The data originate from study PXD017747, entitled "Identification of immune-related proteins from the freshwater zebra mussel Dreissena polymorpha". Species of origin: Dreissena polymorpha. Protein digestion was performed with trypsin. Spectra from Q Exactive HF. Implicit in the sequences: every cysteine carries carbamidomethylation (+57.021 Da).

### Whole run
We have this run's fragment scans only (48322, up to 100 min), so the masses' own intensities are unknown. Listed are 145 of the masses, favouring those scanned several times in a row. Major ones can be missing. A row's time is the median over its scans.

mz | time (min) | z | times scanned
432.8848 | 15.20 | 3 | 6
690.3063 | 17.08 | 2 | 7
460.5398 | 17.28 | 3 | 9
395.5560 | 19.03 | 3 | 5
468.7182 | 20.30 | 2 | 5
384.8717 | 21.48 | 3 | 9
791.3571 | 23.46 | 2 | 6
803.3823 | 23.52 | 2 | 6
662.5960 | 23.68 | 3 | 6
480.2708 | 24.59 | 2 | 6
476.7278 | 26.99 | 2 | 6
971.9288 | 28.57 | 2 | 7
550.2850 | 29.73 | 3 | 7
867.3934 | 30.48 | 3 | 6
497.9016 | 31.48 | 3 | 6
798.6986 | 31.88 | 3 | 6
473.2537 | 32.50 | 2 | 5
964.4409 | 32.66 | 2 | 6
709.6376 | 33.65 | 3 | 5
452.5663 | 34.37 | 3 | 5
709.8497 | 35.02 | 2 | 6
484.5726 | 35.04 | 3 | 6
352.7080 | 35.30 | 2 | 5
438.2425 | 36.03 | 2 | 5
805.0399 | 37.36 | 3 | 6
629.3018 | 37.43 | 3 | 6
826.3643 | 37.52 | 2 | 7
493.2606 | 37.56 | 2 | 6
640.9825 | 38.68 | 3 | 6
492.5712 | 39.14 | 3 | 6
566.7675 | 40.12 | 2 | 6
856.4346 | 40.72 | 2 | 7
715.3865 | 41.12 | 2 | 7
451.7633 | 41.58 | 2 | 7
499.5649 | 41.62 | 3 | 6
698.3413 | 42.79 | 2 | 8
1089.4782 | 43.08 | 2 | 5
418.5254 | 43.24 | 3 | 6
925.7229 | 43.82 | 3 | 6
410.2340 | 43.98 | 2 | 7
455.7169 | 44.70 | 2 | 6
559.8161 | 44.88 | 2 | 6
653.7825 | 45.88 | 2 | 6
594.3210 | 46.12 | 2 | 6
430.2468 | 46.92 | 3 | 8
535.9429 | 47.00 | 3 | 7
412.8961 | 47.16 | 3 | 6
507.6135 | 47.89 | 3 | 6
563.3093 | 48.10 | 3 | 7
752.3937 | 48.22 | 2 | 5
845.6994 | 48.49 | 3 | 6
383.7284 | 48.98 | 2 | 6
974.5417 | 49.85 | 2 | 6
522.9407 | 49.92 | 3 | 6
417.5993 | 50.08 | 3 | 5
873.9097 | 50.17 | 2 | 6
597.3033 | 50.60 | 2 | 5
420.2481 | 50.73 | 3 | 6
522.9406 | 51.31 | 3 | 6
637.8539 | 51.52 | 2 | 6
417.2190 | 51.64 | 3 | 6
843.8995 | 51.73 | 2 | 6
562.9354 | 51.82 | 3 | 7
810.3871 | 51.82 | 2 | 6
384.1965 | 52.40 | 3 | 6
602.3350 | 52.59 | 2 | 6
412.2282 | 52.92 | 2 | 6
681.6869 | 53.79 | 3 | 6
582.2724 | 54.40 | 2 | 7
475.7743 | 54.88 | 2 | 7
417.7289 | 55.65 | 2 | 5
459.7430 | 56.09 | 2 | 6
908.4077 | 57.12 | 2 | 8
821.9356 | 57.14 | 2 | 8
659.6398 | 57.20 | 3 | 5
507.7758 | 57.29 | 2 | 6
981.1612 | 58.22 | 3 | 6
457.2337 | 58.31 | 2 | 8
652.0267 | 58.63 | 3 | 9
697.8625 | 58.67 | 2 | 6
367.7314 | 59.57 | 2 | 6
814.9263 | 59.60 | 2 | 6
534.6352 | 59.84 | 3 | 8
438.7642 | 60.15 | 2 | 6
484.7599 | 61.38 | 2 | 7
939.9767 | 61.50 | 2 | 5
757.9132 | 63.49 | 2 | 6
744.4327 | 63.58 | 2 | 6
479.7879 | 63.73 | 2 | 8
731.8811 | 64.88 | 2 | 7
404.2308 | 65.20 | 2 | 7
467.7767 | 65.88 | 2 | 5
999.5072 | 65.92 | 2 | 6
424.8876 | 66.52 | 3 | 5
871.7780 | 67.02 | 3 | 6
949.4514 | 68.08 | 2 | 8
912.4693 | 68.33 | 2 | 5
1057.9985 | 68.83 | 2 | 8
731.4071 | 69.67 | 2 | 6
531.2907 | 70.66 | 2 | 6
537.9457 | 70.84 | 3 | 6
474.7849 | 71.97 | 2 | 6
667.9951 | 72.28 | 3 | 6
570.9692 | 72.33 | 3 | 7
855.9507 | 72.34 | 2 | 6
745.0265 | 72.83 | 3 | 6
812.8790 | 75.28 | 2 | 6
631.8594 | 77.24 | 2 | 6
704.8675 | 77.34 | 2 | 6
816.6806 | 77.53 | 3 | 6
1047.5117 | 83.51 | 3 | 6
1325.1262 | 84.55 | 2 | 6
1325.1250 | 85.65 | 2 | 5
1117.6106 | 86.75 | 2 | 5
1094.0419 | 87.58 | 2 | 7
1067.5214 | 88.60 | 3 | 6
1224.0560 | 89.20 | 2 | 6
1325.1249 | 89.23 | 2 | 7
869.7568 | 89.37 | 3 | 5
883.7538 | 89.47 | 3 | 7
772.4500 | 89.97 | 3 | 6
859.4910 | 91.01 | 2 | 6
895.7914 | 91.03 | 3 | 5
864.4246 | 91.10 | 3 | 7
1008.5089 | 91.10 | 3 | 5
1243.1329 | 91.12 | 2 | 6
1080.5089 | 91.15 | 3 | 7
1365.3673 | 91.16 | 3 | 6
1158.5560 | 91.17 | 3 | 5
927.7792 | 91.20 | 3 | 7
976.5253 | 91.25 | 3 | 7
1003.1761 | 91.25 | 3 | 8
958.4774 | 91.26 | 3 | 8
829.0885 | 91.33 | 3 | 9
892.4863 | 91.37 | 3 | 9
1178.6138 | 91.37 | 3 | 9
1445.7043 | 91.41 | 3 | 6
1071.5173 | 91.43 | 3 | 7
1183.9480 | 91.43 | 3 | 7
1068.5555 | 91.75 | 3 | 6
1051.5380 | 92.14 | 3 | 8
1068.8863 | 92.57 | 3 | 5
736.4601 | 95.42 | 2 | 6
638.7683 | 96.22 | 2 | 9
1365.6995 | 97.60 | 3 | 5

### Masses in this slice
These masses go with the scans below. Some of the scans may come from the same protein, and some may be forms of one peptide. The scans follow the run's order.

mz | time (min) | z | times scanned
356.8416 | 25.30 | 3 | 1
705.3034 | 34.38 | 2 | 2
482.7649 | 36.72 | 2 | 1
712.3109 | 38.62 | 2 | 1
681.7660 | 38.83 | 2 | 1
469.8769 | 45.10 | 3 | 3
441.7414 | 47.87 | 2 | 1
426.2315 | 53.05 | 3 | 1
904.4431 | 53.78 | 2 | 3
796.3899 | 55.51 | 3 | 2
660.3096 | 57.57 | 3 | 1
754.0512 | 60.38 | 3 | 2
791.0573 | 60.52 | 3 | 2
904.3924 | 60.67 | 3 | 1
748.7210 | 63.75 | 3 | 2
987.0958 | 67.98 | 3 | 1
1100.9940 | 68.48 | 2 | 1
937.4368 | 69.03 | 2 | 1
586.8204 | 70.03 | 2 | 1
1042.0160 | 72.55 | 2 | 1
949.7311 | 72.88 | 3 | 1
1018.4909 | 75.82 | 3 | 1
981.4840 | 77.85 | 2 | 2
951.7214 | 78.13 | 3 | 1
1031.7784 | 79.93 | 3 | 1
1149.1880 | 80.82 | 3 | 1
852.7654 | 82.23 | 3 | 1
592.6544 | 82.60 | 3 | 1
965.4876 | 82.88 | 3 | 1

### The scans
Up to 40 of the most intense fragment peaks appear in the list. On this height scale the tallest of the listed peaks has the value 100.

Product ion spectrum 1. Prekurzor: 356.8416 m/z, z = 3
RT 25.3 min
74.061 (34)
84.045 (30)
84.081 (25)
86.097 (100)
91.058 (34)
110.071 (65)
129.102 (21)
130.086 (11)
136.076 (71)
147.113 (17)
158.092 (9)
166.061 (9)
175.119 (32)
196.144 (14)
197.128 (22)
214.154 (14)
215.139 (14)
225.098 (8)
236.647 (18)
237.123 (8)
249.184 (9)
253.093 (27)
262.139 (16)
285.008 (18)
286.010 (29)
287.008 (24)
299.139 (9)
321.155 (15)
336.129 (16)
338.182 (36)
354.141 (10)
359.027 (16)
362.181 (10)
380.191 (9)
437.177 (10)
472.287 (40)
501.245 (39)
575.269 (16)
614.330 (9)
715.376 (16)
Ions assigned:
74.061: a1
86.097: imm. L/I
110.071: imm. H
136.076: imm. Y
158.092: y1-NH3
175.119: y1
197.128: internal TI-H2O
215.139: internal TI
225.098: internal DH-CO
253.093: internal DH
321.155: y2-NH3
336.129: b3-H2O
338.182: y2
354.141: b3
437.177: b4-H2O
501.245: y3
614.330: y4
715.376: y5
Best hit: TDHTIYYR
Estimated confidence: 0.99
From: Uncharacterized protein (DPMN_163179, A0A9D4ERL0)

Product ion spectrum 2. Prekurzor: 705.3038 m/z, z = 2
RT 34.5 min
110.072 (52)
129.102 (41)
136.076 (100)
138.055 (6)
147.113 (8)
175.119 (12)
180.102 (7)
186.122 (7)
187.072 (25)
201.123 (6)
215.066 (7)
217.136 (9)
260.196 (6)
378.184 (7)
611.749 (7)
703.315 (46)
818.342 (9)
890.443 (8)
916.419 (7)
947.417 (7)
Ions assigned:
129.102: y1-H2O
136.076: imm. Y
147.113: y1
187.072: b2
201.123: y2-NH3
378.184: y3
703.315: y6
818.342: y7
Best hit: EGLYEDPNNCAK
Estimated confidence: 0.90
From: Chitinase (DPMN_026058, A0A9D4LRT9)

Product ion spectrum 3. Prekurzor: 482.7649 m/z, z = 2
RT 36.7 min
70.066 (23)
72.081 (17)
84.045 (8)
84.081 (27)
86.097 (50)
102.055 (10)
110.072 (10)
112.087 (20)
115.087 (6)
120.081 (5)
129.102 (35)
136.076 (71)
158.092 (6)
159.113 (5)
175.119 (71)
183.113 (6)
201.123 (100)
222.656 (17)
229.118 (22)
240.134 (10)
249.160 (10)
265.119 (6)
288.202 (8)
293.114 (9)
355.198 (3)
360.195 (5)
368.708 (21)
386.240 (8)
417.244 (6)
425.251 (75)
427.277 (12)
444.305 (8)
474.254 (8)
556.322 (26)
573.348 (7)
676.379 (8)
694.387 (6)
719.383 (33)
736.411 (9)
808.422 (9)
Ions assigned: no assignments
Best hit: unknown

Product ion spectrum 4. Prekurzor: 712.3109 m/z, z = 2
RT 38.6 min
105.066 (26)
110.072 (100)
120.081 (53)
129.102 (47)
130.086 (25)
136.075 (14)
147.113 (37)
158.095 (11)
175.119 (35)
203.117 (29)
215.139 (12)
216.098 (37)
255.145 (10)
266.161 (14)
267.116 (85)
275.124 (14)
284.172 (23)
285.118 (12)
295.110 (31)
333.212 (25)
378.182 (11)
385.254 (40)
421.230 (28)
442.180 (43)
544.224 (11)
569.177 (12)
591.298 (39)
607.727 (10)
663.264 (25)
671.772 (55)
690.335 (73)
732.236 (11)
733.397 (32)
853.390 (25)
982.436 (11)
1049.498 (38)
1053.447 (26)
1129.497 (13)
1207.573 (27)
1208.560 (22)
Ions assigned:
110.072: imm. H
120.081: imm. F
129.102: y1-H2O
130.086: y1-NH3
136.075: imm. Y
147.113: y1
266.161: y2-H2O
267.116: a2
275.124: internal HH
284.172: y2
295.110: b2
378.182: b3-CH4SO
421.230: y3
442.180: b3
544.224: internal PGDHH
690.335: y6
853.390: y7
982.436: y8
1129.497: y9
Best hit: M[Oxidation]FFEYPGDHHK
Estimated confidence: 0.99
From: Uncharacterized protein (DPMN_163179, A0A9D4ERL0)

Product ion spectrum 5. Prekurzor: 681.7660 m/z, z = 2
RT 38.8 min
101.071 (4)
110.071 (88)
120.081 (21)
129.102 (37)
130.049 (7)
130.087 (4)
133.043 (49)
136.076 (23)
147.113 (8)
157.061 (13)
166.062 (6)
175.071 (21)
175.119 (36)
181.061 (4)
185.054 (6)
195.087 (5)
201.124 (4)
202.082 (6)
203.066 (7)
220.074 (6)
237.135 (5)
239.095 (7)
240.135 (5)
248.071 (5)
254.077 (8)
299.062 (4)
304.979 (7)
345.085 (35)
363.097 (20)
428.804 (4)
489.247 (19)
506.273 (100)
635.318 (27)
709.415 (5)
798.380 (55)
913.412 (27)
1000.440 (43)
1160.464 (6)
Ions assigned:
133.043: imm. C(cam)
136.076: imm. Y
175.071: a2
175.119: y1
185.054: b2-H2O
203.066: b2
220.074: internal SC-CO
248.071: internal SC
345.085: b3-H2O
363.097: b3
489.247: y4-NH3
506.273: y4
635.318: y5
798.380: y6
913.412: y7
1000.440: y8
1160.464: y9
Best hit: DSCSDYEPYAR
Estimated confidence: 0.99
From: Uncharacterized protein (DPMN_103552, A0A9D4HEH7)

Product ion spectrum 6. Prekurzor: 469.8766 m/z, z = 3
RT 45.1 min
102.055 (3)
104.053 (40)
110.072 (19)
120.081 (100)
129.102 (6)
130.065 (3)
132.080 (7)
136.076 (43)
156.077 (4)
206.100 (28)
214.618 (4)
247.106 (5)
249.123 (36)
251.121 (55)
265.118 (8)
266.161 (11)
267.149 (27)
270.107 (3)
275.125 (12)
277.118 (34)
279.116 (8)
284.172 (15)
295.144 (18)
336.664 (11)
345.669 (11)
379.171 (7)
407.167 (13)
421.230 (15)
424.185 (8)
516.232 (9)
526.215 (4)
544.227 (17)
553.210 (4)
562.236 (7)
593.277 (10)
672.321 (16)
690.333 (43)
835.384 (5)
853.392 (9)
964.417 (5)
Relative to scan 4, this peptide measures about 16.00 Da lighter. Shared peaks include that scan's y2, y3, y6 and y7. Moved by the same mass: that scan's b2 to 279.116.
Ions assigned:
102.055: imm. E
104.053: imm. M
110.072: imm. H
120.081: imm. F
129.102: y1-H2O
136.076: imm. Y
249.123: internal FE-CO
251.121: a2
266.161: y2-H2O
267.149: internal FF-CO
270.107: internal PGD
275.125: internal HH
277.118: internal FE
279.116: b2
284.172: y2
295.144: internal FF
336.664: y6-H2O++
345.669: y6++
407.167: internal PGDH
421.230: y3
424.185: internal FFE
544.227: internal PGDHH
593.277: y5
672.321: y6-H2O
690.333: y6
835.384: y7-H2O
853.392: y7
Best hit: MFFEYPGDHHK
Estimated confidence: 0.99
From: Uncharacterized protein (DPMN_163179, A0A9D4ERL0)

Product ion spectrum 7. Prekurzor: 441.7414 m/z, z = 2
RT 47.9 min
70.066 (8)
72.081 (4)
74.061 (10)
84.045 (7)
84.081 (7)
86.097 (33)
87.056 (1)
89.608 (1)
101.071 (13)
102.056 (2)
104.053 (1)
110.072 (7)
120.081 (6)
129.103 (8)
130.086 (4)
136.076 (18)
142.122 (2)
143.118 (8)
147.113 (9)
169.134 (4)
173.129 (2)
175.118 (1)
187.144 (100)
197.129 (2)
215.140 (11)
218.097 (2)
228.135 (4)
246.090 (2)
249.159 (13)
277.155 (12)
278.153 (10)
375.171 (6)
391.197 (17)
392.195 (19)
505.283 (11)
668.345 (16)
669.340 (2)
Ions assigned:
74.061: a1
84.081: imm. K-NH3
86.097: imm. L/I
87.056: imm. N
104.053: imm. M
129.103: y1-H2O
130.086: y1-NH3
136.076: imm. Y
147.113: y1
187.144: a2
197.129: b2-H2O
215.140: b2
218.097: internal NM-CO
228.135: internal IN
246.090: internal NM
249.159: internal LY-CO
277.155: internal LY
278.153: y2
375.171: y3-NH3
391.197: internal YIN
392.195: y3
505.283: y4
668.345: y5
Best hit: TLYINMK
Estimated confidence: 0.99
From: Uncharacterized protein (DPMN_163179, A0A9D4ERL0)

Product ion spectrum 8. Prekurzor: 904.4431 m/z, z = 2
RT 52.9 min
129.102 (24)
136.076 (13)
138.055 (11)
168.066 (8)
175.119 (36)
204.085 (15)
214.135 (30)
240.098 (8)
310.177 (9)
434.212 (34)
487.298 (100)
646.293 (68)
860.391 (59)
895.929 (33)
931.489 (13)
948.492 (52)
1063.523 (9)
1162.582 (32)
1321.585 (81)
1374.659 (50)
Ions assigned:
136.076: imm. Y
175.119: y1
434.212: b3
487.298: y5
646.293: b5
860.391: b7
895.929: precursor-NH3++
948.492: y9
1063.523: y10
1162.582: y11
1321.585: b11
1374.659: y13
Best hit: YNRPDVDFQADVGGVR
Estimated confidence: 0.40
Not ruled out: anything else (confidence 0.60)

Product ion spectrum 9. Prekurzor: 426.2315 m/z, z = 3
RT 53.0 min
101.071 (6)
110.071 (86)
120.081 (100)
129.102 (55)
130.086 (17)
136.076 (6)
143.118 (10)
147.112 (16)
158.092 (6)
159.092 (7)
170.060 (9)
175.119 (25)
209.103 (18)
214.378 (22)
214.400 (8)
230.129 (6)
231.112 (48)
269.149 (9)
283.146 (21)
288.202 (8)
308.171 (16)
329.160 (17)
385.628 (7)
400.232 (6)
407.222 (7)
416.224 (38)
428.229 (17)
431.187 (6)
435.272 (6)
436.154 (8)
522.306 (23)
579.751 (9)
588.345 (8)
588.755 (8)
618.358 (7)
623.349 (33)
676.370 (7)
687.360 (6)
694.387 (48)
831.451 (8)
Ions assigned:
101.071: a1
110.071: imm. H
120.081: imm. F
158.092: y1-NH3
175.119: y1
209.103: internal HA
283.146: b5-H2O++
288.202: y2
308.171: internal AVH
329.160: b3-H2O
407.222: y7-H2O++
416.224: y7++
428.229: b4-H2O
435.272: y3
522.306: y4
623.349: y5
676.370: y6-H2O
694.387: y6
831.451: y7
Best hit: QFAVHATSFLR
Estimated confidence: 0.99
From: Chitinase (DPMN_026058, A0A9D4LRT9)

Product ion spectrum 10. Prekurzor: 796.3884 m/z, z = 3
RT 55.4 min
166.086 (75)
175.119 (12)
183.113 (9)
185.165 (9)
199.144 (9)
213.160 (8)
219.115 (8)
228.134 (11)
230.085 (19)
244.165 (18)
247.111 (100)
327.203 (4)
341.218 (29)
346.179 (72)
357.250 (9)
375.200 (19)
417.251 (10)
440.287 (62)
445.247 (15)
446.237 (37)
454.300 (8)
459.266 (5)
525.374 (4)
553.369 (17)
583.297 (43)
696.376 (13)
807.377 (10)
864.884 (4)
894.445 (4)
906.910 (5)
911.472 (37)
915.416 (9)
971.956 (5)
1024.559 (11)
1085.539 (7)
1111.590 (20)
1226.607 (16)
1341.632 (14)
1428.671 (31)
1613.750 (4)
Ions assigned:
175.119: y1
183.113: b2-CH4SO
185.165: internal VI-CO
199.144: internal VV
213.160: internal VI
219.115: a2
228.134: internal IN
247.111: b2
346.179: b3
375.200: y3
417.251: a4
445.247: b4
446.237: y4
459.266: internal M[Oxidation]VVI
583.297: y5
696.376: y6
807.377: y15++
864.884: y16++
894.445: y8-NH3
906.910: y17-NH3++
911.472: y8
915.416: y17++
971.956: y18++
1024.559: y9
1111.590: y10
1226.607: y11
1341.632: y12
1428.671: y13
1613.750: y15
Best hit: VM[Oxidation]VVITDGQSDDSINTLHAAER
Estimated confidence: 0.99
From: Uncharacterized protein (DPMN_163179, A0A9D4ERL0)

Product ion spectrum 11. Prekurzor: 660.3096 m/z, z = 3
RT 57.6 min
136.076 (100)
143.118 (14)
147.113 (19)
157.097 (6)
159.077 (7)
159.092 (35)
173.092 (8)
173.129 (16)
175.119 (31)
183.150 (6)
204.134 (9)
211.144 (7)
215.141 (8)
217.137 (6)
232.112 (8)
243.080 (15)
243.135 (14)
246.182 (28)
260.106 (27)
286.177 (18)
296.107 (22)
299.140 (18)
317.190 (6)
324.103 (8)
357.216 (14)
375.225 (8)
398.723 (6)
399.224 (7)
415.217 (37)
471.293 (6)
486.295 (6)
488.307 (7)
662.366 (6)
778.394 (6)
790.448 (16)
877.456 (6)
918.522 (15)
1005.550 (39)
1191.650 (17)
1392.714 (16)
Ions assigned:
136.076: imm. Y
147.113: y1
159.092: imm. W
204.134: y2
232.112: a2
260.106: b2
296.107: internal CY-CO
324.103: internal CY
357.216: y4-NH3
471.293: y5
778.394: y13++
790.448: y7
918.522: y8
1005.550: y9
1191.650: y10
1392.714: y12
Best hit: VCYYSNWSQYRPGIGK isolated at M+1
Estimated confidence: 0.70
Not ruled out: VCYYSN[Deamidated]WSQYRPGIGK (confidence 0.20)
The 1 Da shift has two readings: isotope or deamidation.
From: Chitinase (DPMN_026058, A0A9D4LRT9)

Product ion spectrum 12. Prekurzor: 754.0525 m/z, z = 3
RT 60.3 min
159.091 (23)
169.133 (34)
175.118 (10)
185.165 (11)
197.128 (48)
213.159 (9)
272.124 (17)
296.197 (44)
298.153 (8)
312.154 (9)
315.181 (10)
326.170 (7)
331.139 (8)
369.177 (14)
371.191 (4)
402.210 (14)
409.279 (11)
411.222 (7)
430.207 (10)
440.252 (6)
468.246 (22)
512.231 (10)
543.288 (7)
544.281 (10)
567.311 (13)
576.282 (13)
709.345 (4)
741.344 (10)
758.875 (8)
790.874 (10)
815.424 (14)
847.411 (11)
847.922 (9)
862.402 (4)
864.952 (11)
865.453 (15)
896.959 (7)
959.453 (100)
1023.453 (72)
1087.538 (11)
Ions assigned:
159.091: imm. W
175.118: y1
272.124: b3
296.197: internal PVV
312.154: internal DPV
331.139: internal SGW
369.177: b4
409.279: internal PVVI
411.222: internal DPVV
430.207: internal VSGW
440.252: a5
468.246: b5
512.231: y10++
544.281: y11-CH4SO++
567.311: b6
576.282: y11++
709.345: y14-CH4SO++
741.344: y14++
758.875: y15-CH4SO++
790.874: y15++
815.424: y16-CH4SO++
847.411: y16++
862.402: y9-CH4SO
864.952: y17-CH4SO++
865.453: y17-CH4SO++ isotope
896.959: y17++
959.453: y10-CH4SO
1023.453: y10
Best hit: VGDPVVIVSGWKPGSGSTNTM[Oxidation]R
Estimated confidence: 0.90
From: Pyruvate kinase (DPMN_181123, A0A9D4I507)

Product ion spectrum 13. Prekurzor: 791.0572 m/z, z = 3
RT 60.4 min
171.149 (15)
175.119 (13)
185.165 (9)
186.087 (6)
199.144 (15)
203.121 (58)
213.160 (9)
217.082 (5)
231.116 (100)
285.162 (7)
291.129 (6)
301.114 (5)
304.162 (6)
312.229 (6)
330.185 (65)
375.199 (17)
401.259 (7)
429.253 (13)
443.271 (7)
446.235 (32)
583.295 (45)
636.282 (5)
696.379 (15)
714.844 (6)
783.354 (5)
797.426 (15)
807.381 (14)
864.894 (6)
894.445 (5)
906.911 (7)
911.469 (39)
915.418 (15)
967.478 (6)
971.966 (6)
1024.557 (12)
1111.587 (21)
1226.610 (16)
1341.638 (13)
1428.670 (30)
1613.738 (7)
Against scan 10, the neutral mass is about 15.99 Da lighter. The peaks in common include scan 10's y11, y12, y13, y15, y15++, y16++, y17++ and y18++. Shifted by that mass: that scan's b2 to 231.116, b3 to 330.185, b4 to 429.253.
Ions assigned:
171.149: internal VV-CO
175.119: y1
185.165: internal VI-CO
186.087: internal GQ
199.144: internal VV
203.121: a2
213.160: internal VI
217.082: internal TD
231.116: b2
301.114: internal DGQ
304.162: y2
312.229: internal VVI
330.185: b3
375.199: y3
401.259: a4
429.253: b4
443.271: internal MVVI
446.235: y4
583.295: y5
696.379: y6
714.844: y13++
797.426: y7
807.381: y15++
864.894: y16++
894.445: y8-NH3
906.911: y17-NH3++
911.469: y8
915.418: y17++
971.966: y18++
1024.557: y9
1111.587: y10
1226.610: y11
1341.638: y12
1428.670: y13
1613.738: y15
Best hit: VMVVITDGQSDDSINTLHAAER
Estimated confidence: 0.99
From: Uncharacterized protein (DPMN_163179, A0A9D4ERL0)

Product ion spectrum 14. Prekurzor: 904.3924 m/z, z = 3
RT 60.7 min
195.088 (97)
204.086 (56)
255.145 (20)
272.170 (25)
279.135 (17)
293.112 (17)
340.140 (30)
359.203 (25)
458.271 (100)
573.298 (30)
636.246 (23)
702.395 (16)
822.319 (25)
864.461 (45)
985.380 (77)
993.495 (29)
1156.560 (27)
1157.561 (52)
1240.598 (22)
Ions assigned:
195.088: b2
255.145: y2-NH3
272.170: y2
293.112: internal YE
340.140: b3-H2O
359.203: y3
458.271: y4
573.298: y5
636.246: b5
822.319: b6
864.461: y7
985.380: b7
993.495: y8
1156.560: y9
1157.561: y9 isotope
Best hit: HGYYDWYYEQM[Oxidation]YEYKDVSPR isolated at M+3
Estimated confidence: 0.98
From: C-type lectin domain-containing protein (DPMN_099164, A0A9D4R706)

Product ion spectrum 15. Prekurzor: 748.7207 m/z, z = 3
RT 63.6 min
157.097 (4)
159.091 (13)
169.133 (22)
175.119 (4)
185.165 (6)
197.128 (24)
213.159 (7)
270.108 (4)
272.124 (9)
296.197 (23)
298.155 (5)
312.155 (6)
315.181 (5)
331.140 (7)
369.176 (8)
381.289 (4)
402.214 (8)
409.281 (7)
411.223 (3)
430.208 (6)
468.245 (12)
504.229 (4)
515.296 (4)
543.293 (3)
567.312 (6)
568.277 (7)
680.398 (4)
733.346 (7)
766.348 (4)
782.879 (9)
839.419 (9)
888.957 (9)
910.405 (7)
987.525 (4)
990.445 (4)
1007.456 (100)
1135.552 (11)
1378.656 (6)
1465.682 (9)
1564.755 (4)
Relative to scan 12, this peptide measures about 16.00 Da lighter. Recurring here: that scan's b3, b4, b5, b6 and y1. Moved by the same mass, divided by the ion's charge: scan 12's y10 to 1007.456, y10++ to 504.229, y11++ to 568.277, y14++ to 733.346, y15++ to 782.879.
Ions assigned:
157.097: b2
159.091: imm. W
169.133: internal PV-CO
175.119: y1
185.165: internal VI-CO
197.128: internal PV
213.159: internal VI
270.108: internal GDP
272.124: b3
296.197: internal PVV
312.155: internal DPV
315.181: internal WK
331.140: internal SGW
369.176: b4
409.281: internal PVVI
411.223: internal DPVV
430.208: internal VSGW
468.245: b5
504.229: y10++
567.312: b6
568.277: y11++
680.398: b7
733.346: y14++
766.348: y7
782.879: y15++
839.419: y16++
888.957: y17++
910.405: y9
1007.456: y10
1135.552: y11
1378.656: y13
1465.682: y14
1564.755: y15
Best hit: VGDPVVIVSGWKPGSGSTNTMR
Estimated confidence: 0.99
From: Pyruvate kinase (DPMN_181123, A0A9D4I507)

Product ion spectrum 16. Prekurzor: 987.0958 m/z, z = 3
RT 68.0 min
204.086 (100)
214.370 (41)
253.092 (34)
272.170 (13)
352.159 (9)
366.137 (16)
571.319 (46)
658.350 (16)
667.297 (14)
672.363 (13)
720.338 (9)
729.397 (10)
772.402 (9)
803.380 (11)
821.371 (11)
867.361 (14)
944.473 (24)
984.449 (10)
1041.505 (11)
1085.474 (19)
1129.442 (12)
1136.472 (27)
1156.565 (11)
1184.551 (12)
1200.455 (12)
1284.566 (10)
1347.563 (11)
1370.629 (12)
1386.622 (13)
Ions assigned:
352.159: b6-NH3++
667.297: y5
720.338: b6
803.380: b7-H2O
821.371: b7
867.361: y7
984.449: b8
1085.474: b9
1129.442: y9
1136.472: y10-CH4SO
1156.565: a10
1184.551: b10
1200.455: y10
1347.563: y11
1370.629: b12
Best hit: YDRGEVTYTVGENQFADM[Oxidation]AEDEFEK
Estimated confidence: 0.90
From: Uncharacterized protein (DPMN_152285, A0A9D4FGY2)

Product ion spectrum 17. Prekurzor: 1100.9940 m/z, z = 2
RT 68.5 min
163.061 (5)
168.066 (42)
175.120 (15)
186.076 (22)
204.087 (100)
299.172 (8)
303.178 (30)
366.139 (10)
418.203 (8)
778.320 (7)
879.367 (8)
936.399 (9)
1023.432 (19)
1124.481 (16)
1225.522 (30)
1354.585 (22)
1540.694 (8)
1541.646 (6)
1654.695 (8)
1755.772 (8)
Ions assigned:
175.120: y1
299.172: b3
303.178: y3
418.203: y4
778.320: y8
879.367: y9
936.399: y10
1023.432: y11
1124.481: y12
1354.585: y14
1654.695: y16
1755.772: y17
Best hit: ALNFTNWE[Methyl]STSGTGTSDDGAR
Estimated confidence: 0.35
Not ruled out: anything else (confidence 0.65)
From: C-type lectin domain-containing protein (DPMN_099164, A0A9D4R706), if the peptide is right

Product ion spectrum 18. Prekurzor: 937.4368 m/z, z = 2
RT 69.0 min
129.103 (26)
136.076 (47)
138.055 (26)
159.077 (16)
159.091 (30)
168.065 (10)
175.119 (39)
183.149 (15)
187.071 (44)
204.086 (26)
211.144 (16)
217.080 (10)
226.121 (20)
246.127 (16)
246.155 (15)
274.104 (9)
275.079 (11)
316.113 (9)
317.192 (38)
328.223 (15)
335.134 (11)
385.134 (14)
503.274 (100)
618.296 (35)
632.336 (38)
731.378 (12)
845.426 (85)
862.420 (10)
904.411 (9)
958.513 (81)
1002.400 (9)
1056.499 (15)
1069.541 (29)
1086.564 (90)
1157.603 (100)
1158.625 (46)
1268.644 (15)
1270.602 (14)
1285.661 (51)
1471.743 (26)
Ions assigned:
159.077: a2
159.091: imm. W
175.119: y1
187.071: b2
217.080: internal ES
246.155: y2
274.104: internal ESG
316.113: b3
317.192: y3
385.134: b4-H2O
503.274: y4
618.296: y5
731.378: y6
845.426: y7
958.513: y8
1069.541: y9-NH3
1086.564: y9
1157.603: y10
1268.644: y11-NH3
1285.661: y11
1471.743: y13
Best hit: ADESGEQAQLNLDWAAR
Estimated confidence: 0.99
From: Chitinase (DPMN_026058, A0A9D4LRT9)

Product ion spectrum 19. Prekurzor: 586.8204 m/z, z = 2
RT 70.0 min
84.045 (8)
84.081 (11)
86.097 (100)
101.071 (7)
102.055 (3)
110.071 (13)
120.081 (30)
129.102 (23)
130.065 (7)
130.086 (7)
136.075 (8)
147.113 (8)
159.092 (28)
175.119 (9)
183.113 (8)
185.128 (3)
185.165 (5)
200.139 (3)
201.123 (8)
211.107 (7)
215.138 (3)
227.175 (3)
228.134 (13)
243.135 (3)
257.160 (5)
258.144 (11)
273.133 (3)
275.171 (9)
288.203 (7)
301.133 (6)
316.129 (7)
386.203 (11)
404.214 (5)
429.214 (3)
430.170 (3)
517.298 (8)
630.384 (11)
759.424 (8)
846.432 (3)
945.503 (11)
Ions assigned:
84.045: imm. E-H2O
84.081: imm. K-NH3
86.097: imm. L/I
101.071: imm. Q
102.055: imm. E
129.102: y1-H2O
130.086: y1-NH3
147.113: y1
159.092: imm. W
200.139: a2
211.107: b2-NH3
215.138: internal EL-CO
227.175: internal LL
228.134: b2
243.135: internal EL
257.160: y2-H2O
258.144: y2-NH3
275.171: y2
316.129: internal WE
386.203: y3-H2O
404.214: y3
429.214: internal WEL
430.170: internal NWE
517.298: y4
630.384: y5
759.424: y6
945.503: y7
Best hit: INWELLEQK
Estimated confidence: 0.99
From: Protein kinase C (DPMN_093757, A0A9D4L651)

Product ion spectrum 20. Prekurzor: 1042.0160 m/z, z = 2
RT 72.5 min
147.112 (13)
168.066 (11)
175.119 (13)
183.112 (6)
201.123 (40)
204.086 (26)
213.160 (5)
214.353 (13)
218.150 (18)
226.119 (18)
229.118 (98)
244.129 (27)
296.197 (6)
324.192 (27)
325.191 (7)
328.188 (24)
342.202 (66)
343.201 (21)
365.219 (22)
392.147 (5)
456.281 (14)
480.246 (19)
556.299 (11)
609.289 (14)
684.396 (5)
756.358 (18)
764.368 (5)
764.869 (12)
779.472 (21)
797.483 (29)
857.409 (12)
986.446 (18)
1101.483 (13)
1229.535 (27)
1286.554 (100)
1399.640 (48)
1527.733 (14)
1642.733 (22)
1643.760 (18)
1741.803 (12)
Ions assigned:
147.112: y1
201.123: a2
213.160: internal VI
218.150: y2
229.118: b2
244.129: internal DK
324.192: b3-H2O
328.188: internal IVD
342.202: b3
343.201: internal VDK
365.219: y3
392.147: internal FED
456.281: internal IVDK
480.246: y4
556.299: b5
609.289: y5
684.396: b6
756.358: y6
764.368: y14++
779.472: b7-H2O
797.483: b7
857.409: y7
986.446: y8
1101.483: y9
1229.535: y11
1286.554: y12
1399.640: y13
1527.733: y14
Best hit: EVIVDKIGGADETFEDFAK
Estimated confidence: 0.99
From: ADF-H domain-containing protein (DPMN_093834, A0A9D4R1D6)

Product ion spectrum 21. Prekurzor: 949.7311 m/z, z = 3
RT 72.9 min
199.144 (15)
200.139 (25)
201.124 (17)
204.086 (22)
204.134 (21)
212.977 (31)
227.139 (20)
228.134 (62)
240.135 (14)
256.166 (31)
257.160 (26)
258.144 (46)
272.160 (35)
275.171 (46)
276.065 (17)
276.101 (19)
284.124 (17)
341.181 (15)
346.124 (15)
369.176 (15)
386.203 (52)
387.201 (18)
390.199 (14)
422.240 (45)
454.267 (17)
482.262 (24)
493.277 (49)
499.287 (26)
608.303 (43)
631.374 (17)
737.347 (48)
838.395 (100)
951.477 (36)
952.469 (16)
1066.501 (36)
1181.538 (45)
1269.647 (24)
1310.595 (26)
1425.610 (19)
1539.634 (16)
Ions assigned:
200.139: internal LN-CO
228.134: internal LN
257.160: y2-H2O
258.144: y2-NH3
272.160: b3
275.171: y2
276.065: internal DC
276.101: internal M[Oxidation]Q
346.124: internal TED
369.176: y6++
386.203: b4
422.240: y3
482.262: b5-NH3
493.277: y4
499.287: b5
608.303: y5
737.347: y6
838.395: y7
951.477: y8
1066.501: y9
1181.538: y10
1425.610: y12
1539.634: y13
Best hit: SALNIDCVM[Oxidation]QCNDEDDLTEDAFQK
Estimated confidence: 0.99
From: ADF-H domain-containing protein (DPMN_093834, A0A9D4R1D6)

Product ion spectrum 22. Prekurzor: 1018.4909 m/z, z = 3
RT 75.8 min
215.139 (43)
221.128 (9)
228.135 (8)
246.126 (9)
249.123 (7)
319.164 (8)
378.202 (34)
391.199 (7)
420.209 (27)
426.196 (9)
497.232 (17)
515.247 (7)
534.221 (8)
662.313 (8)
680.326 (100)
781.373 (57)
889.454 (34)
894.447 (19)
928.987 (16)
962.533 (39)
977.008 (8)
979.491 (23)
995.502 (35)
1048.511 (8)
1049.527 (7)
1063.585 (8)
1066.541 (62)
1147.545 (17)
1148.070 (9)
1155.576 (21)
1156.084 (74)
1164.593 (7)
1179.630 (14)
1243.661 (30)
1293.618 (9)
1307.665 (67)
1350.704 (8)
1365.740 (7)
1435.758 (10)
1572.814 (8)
Ions assigned:
215.139: b2
228.135: internal IN
319.164: y3
378.202: b3
391.199: internal YIN
420.209: y4
534.221: internal PYTGD
662.313: y6-H2O
680.326: y6
781.373: y7
979.491: b8
995.502: y9
1066.541: y10
1179.630: y11
Best hit: TLYINMKDPTTAYSNCIATITPYTGDK isolated at M+1
Estimated confidence: 0.55
Not ruled out: TLYINMKDPTTAYSN[Deamidated]CIATITPYTGDK (confidence 0.35)
The 1 Da shift has two readings: isotope or deamidation.
From: Uncharacterized protein (DPMN_163179, A0A9D4ERL0)

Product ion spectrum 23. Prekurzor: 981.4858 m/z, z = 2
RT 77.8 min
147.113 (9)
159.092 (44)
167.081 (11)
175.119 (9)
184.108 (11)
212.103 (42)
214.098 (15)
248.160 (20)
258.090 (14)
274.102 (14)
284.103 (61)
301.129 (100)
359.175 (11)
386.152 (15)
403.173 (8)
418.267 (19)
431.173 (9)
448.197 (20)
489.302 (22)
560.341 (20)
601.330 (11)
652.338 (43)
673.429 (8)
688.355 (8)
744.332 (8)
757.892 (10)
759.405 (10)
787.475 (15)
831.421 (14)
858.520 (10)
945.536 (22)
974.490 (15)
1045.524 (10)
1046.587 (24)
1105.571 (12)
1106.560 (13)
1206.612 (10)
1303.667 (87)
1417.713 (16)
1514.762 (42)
Ions assigned:
147.113: y1
159.092: imm. W
184.108: internal PN-CO
212.103: internal PN
248.160: y2
258.090: internal PC
284.103: b2-NH3
301.129: b2
418.267: y4
431.173: b3-NH3
448.197: b3
489.302: y5
560.341: y6
652.338: y13++
673.429: y7
757.892: y15++
787.475: y8
831.421: y16++
945.536: y10
1046.587: y11
1206.612: y12
1303.667: y13
1417.713: y14
1514.762: y15
Best hit: WNFPNPCTSANLAAGLTK
Estimated confidence: 0.99
From: Uncharacterized protein (DPMN_163179, A0A9D4ERL0)
Looks chimeric with: AMEAGGQTTFCLQMENMASQASPSIER, 3+, precursor 982.44. Ions: y1 175.119, y5 601.330, y7 759.405, y9 974.490, y10 1045.524

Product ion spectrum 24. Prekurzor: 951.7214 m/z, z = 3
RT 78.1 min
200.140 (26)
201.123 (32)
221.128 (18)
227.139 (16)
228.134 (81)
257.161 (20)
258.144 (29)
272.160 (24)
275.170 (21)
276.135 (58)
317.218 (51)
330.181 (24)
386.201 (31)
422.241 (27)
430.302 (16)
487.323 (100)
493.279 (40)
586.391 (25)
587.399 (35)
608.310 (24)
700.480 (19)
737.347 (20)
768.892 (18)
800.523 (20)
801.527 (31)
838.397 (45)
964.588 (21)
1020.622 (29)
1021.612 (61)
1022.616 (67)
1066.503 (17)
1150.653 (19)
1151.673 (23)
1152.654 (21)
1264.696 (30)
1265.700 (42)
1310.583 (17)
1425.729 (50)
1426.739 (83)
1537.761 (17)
Ions assigned:
257.161: y2-H2O
258.144: y2-NH3
272.160: b3
275.170: y2
386.201: b4
422.241: y3
493.279: y4
608.310: y5
737.347: y6
838.397: y7
1066.503: y9
1310.583: y11
Best hit: SALNIDCVMQCNDEDDLTEDAFQK plus a sodium ion in place of a proton (+21.982 Da), site not determined
Estimated confidence: 0.40
Not ruled out: anything else (confidence 0.60)
From: ADF-H domain-containing protein (DPMN_093834, A0A9D4R1D6), if the peptide is right

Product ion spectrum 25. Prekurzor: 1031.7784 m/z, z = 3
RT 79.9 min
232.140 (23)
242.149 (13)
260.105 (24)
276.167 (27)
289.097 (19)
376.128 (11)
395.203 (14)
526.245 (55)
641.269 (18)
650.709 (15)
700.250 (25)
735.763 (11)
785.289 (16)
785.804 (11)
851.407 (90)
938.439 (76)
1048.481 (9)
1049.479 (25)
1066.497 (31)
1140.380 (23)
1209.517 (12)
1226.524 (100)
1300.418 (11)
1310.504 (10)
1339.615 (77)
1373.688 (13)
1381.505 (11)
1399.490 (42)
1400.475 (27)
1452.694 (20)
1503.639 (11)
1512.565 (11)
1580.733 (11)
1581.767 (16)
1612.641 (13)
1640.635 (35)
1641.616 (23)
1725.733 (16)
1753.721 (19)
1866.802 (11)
Ions assigned:
232.140: y2
242.149: internal IGA
260.105: b2
289.097: internal CQ
376.128: internal CQS
395.203: y3
526.245: y4
641.269: y5
700.250: b11++
785.289: b13++
851.407: y7
938.439: y8
1048.481: y9-H2O
1049.479: y9-NH3
1066.497: y9
1209.517: y10-NH3
1226.524: y10
1339.615: y11
1399.490: b11
1452.694: y12
1512.565: b12
1580.733: y14
1612.641: a14
1640.635: b14
1753.721: b15
1866.802: b16
Best hit: VCYDDDRECADIGAIICQSPLDMYGR isolated at M+1
Estimated confidence: 0.99
From: Uncharacterized protein (DPMN_103552, A0A9D4HEH7)

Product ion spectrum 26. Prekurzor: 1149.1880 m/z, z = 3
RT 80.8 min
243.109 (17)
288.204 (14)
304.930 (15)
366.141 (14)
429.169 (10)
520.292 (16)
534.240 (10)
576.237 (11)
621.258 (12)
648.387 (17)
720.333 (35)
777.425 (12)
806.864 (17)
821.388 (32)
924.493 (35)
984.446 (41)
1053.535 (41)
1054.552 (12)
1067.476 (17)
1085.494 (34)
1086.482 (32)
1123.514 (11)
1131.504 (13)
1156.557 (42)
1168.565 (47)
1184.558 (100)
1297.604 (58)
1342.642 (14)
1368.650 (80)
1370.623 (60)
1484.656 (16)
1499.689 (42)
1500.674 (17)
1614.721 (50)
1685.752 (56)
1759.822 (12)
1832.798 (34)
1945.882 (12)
Ions assigned:
243.109: internal NQ
288.204: y2
520.292: y4
534.240: b9-H2O++
621.258: b5
648.387: y5
720.333: b6
777.425: y6
806.864: b14++
821.388: b7
924.493: y7
984.446: b8
1053.535: y8
1067.476: b9-H2O
1085.494: b9
1156.557: a10
1168.565: y9
1184.558: b10
1297.604: y10
1368.650: y11
1370.623: b12
1484.656: b13
1499.689: y12
1614.721: y13
1685.752: y14
1759.822: b15
1832.798: y15
1945.882: b17
Best hit: YDRGEVTYTVGENQFADMAEDEFEKTMLR isolated at M+1
Estimated confidence: 0.99
From: Uncharacterized protein (DPMN_152285, A0A9D4FGY2)

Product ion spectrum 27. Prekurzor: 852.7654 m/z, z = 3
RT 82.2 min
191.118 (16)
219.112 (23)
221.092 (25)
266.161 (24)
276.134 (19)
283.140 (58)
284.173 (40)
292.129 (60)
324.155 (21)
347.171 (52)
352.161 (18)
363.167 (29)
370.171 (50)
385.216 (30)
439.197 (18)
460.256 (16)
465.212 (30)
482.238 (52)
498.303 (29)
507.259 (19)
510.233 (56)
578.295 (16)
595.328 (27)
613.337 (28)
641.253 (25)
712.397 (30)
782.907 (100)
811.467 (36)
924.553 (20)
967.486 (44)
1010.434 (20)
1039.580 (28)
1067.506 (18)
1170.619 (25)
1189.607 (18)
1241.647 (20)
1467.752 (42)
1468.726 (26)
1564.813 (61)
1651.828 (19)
Ions assigned:
191.118: a2
219.112: b2
221.092: internal YG
266.161: y2-H2O
283.140: internal PGQ
284.173: y2
292.129: internal AYG
324.155: internal PPE
363.167: internal AYGA
370.171: internal PGQS
385.216: y3
439.197: b4
482.238: a5
498.303: y4
510.233: b5
595.328: y5-H2O
613.337: y5
712.397: y6
782.907: y14++
811.467: y7
924.553: y8
967.486: y18++
1039.580: y9
1170.619: y10
1241.647: y11
1467.752: y13
1564.813: y14
1651.828: y15
Best hit: FAYGAIPGQSPPEAMDIVVDLTHK
Estimated confidence: 0.75
Not ruled out: anything else (confidence 0.25)

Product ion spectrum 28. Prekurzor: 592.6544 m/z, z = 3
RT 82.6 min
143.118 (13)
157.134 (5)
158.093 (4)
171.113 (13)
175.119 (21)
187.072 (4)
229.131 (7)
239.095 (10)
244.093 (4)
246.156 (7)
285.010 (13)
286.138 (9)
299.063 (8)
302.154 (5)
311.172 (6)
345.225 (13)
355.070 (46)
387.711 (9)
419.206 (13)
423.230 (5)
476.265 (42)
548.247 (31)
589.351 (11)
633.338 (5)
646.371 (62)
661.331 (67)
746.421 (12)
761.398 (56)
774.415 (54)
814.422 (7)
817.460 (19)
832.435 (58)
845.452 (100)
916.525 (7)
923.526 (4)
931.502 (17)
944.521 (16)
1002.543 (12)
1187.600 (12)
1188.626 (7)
Ions assigned:
143.118: internal AV-CO
158.093: y1-NH3
171.113: internal AV
175.119: y1
187.072: internal AD
229.131: y2-NH3
244.093: internal ADG
246.156: y2
286.138: internal VAD
302.154: internal GIM
345.225: y3
387.711: b6++
419.206: b3
423.230: b7++
476.265: y4
548.247: b4
589.351: y5
633.338: a5
646.371: y6
661.331: b5
746.421: a6
761.398: y7
774.415: b6
814.422: y8-H2O
817.460: a7
832.435: y8
845.452: b7
916.525: a8
931.502: y9
944.521: b8
1002.543: y10
1187.600: b11
Best hit: RFDEILAVADGIMVAR
Estimated confidence: 0.99
From: Pyruvate kinase (DPMN_181123, A0A9D4I507)

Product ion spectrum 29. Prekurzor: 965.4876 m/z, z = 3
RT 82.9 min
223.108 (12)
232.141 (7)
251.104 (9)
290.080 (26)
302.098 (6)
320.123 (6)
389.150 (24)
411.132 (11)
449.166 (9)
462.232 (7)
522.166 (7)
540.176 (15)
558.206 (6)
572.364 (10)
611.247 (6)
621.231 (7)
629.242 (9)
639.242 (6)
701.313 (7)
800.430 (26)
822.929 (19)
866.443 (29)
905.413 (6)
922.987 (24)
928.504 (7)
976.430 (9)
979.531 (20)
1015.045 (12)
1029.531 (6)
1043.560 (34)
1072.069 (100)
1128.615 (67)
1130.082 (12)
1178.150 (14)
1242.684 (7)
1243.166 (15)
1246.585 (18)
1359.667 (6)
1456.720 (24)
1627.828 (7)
Ions assigned:
223.108: a2
251.104: b2
290.080: internal CE
389.150: internal CEV
411.132: b3
522.166: b4-H2O
540.176: b4
572.364: y5
611.247: a5
621.231: b5-H2O
639.242: b5
822.929: y16++
866.443: y17++
922.987: y18++
979.531: y19++
1015.045: y20++
1043.560: y21++
1072.069: y22++
1128.615: y23++
1178.150: y24++
1627.828: y16-NH3
Best hit: SYCEVLGGALLSPVSQSMATAAEGALRR
Estimated confidence: 0.90
From: C-type lectin domain-containing protein (DPMN_099164, A0A9D4R706)

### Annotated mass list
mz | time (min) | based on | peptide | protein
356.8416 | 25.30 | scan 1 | TDHTIYYR | Uncharacterized protein (A0A9D4ERL0)
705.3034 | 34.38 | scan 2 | EGLYEDPNNCAK | Chitinase (A0A9D4LRT9)
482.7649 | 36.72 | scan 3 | unknown | -
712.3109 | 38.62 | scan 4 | M[Oxidation]FFEYPGDHHK | Uncharacterized protein (A0A9D4ERL0)
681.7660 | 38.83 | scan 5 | DSCSDYEPYAR | Uncharacterized protein (A0A9D4HEH7)
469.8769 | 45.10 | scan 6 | MFFEYPGDHHK | Uncharacterized protein (A0A9D4ERL0)
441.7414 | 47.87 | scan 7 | TLYINMK | Uncharacterized protein (A0A9D4ERL0)
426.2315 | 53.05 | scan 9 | QFAVHATSFLR | Chitinase (A0A9D4LRT9)
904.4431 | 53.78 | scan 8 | YNRPDVDFQADVGGVR (only a guess) | -
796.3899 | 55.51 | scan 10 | VM[Oxidation]VVITDGQSDDSINTLHAAER | Uncharacterized protein (A0A9D4ERL0)
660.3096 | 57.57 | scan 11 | VCYYSNWSQYRPGIGK isolated at M+1 (uncertain) | Chitinase (A0A9D4LRT9)
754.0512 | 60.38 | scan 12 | VGDPVVIVSGWKPGSGSTNTM[Oxidation]R | Pyruvate kinase (A0A9D4I507)
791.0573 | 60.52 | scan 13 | VMVVITDGQSDDSINTLHAAER | Uncharacterized protein (A0A9D4ERL0)
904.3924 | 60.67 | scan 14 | HGYYDWYYEQM[Oxidation]YEYKDVSPR isolated at M+3 | C-type lectin domain-containing protein (A0A9D4R706)
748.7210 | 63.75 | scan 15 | VGDPVVIVSGWKPGSGSTNTMR | Pyruvate kinase (A0A9D4I507)
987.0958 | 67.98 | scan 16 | YDRGEVTYTVGENQFADM[Oxidation]AEDEFEK | Uncharacterized protein (A0A9D4FGY2)
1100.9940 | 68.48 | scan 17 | ALNFTNWE[Methyl]STSGTGTSDDGAR (only a guess) | C-type lectin domain-containing protein (A0A9D4R706), if the peptide is right
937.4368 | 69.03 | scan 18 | ADESGEQAQLNLDWAAR | Chitinase (A0A9D4LRT9)
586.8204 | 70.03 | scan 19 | INWELLEQK | Protein kinase C (A0A9D4L651)
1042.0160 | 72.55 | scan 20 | EVIVDKIGGADETFEDFAK | ADF-H domain-containing protein (A0A9D4R1D6)
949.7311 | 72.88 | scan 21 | SALNIDCVM[Oxidation]QCNDEDDLTEDAFQK | ADF-H domain-containing protein (A0A9D4R1D6)
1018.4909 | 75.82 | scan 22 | TLYINMKDPTTAYSNCIATITPYTGDK isolated at M+1 (uncertain) | Uncharacterized protein (A0A9D4ERL0)
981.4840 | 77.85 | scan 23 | WNFPNPCTSANLAAGLTK | Uncharacterized protein (A0A9D4ERL0)
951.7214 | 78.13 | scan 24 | SALNIDCVMQCNDEDDLTEDAFQK + a sodium ion in place of a proton (+21.982 Da) (site open) (only a guess) | ADF-H domain-containing protein (A0A9D4R1D6), if the peptide is right
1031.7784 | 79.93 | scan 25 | VCYDDDRECADIGAIICQSPLDMYGR isolated at M+1 | Uncharacterized protein (A0A9D4HEH7)
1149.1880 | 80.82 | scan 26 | YDRGEVTYTVGENQFADMAEDEFEKTMLR isolated at M+1 | Uncharacterized protein (A0A9D4FGY2)
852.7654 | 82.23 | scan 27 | FAYGAIPGQSPPEAMDIVVDLTHK (uncertain) | -
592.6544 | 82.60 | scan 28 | RFDEILAVADGIMVAR | Pyruvate kinase (A0A9D4I507)
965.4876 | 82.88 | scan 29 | SYCEVLGGALLSPVSQSMATAAEGALRR | C-type lectin domain-containing protein (A0A9D4R706)

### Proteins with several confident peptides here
- Scans 1, 4, 6, 7, 10, 13, 22 and 23: 6 peptides of Uncharacterized protein (DPMN_163179, A0A9D4ERL0). These scans cover residues 292-313, 446-480, 499-516 and 586-596 of its 724 residues.
- Scans 2, 9, 11 and 18: 4 peptides of Chitinase (DPMN_026058, A0A9D4LRT9). These scans cover residues 23-38, 116-126, 230-246 and 618-629 of its 668 residues.
- Scans 5 and 25: 2 peptides of Uncharacterized protein (DPMN_103552, A0A9D4HEH7). These scans cover residues 286-311 and 1595-1605 of its 1768 residues.
- Scans 12, 15 and 28: 2 peptides of Pyruvate kinase (DPMN_181123, A0A9D4I507). These scans cover residues 331-346 and 557-578 of its 630 residues.
- Scans 14 and 29: 2 peptides of C-type lectin domain-containing protein (DPMN_099164, A0A9D4R706). These scans cover residues 49-76 and 177-196 of its 200 residues. Scan 17 may belong here too.
- Scans 16 and 26: 2 peptides of Uncharacterized protein (DPMN_152285, A0A9D4FGY2). These scans cover residues 79-107 of its 273 residues.
- Scans 20 and 21: 2 peptides of ADF-H domain-containing protein (DPMN_093834, A0A9D4R1D6). These scans cover residues 38-56 and 105-128 of its 132 residues. Scan 24 may belong here too.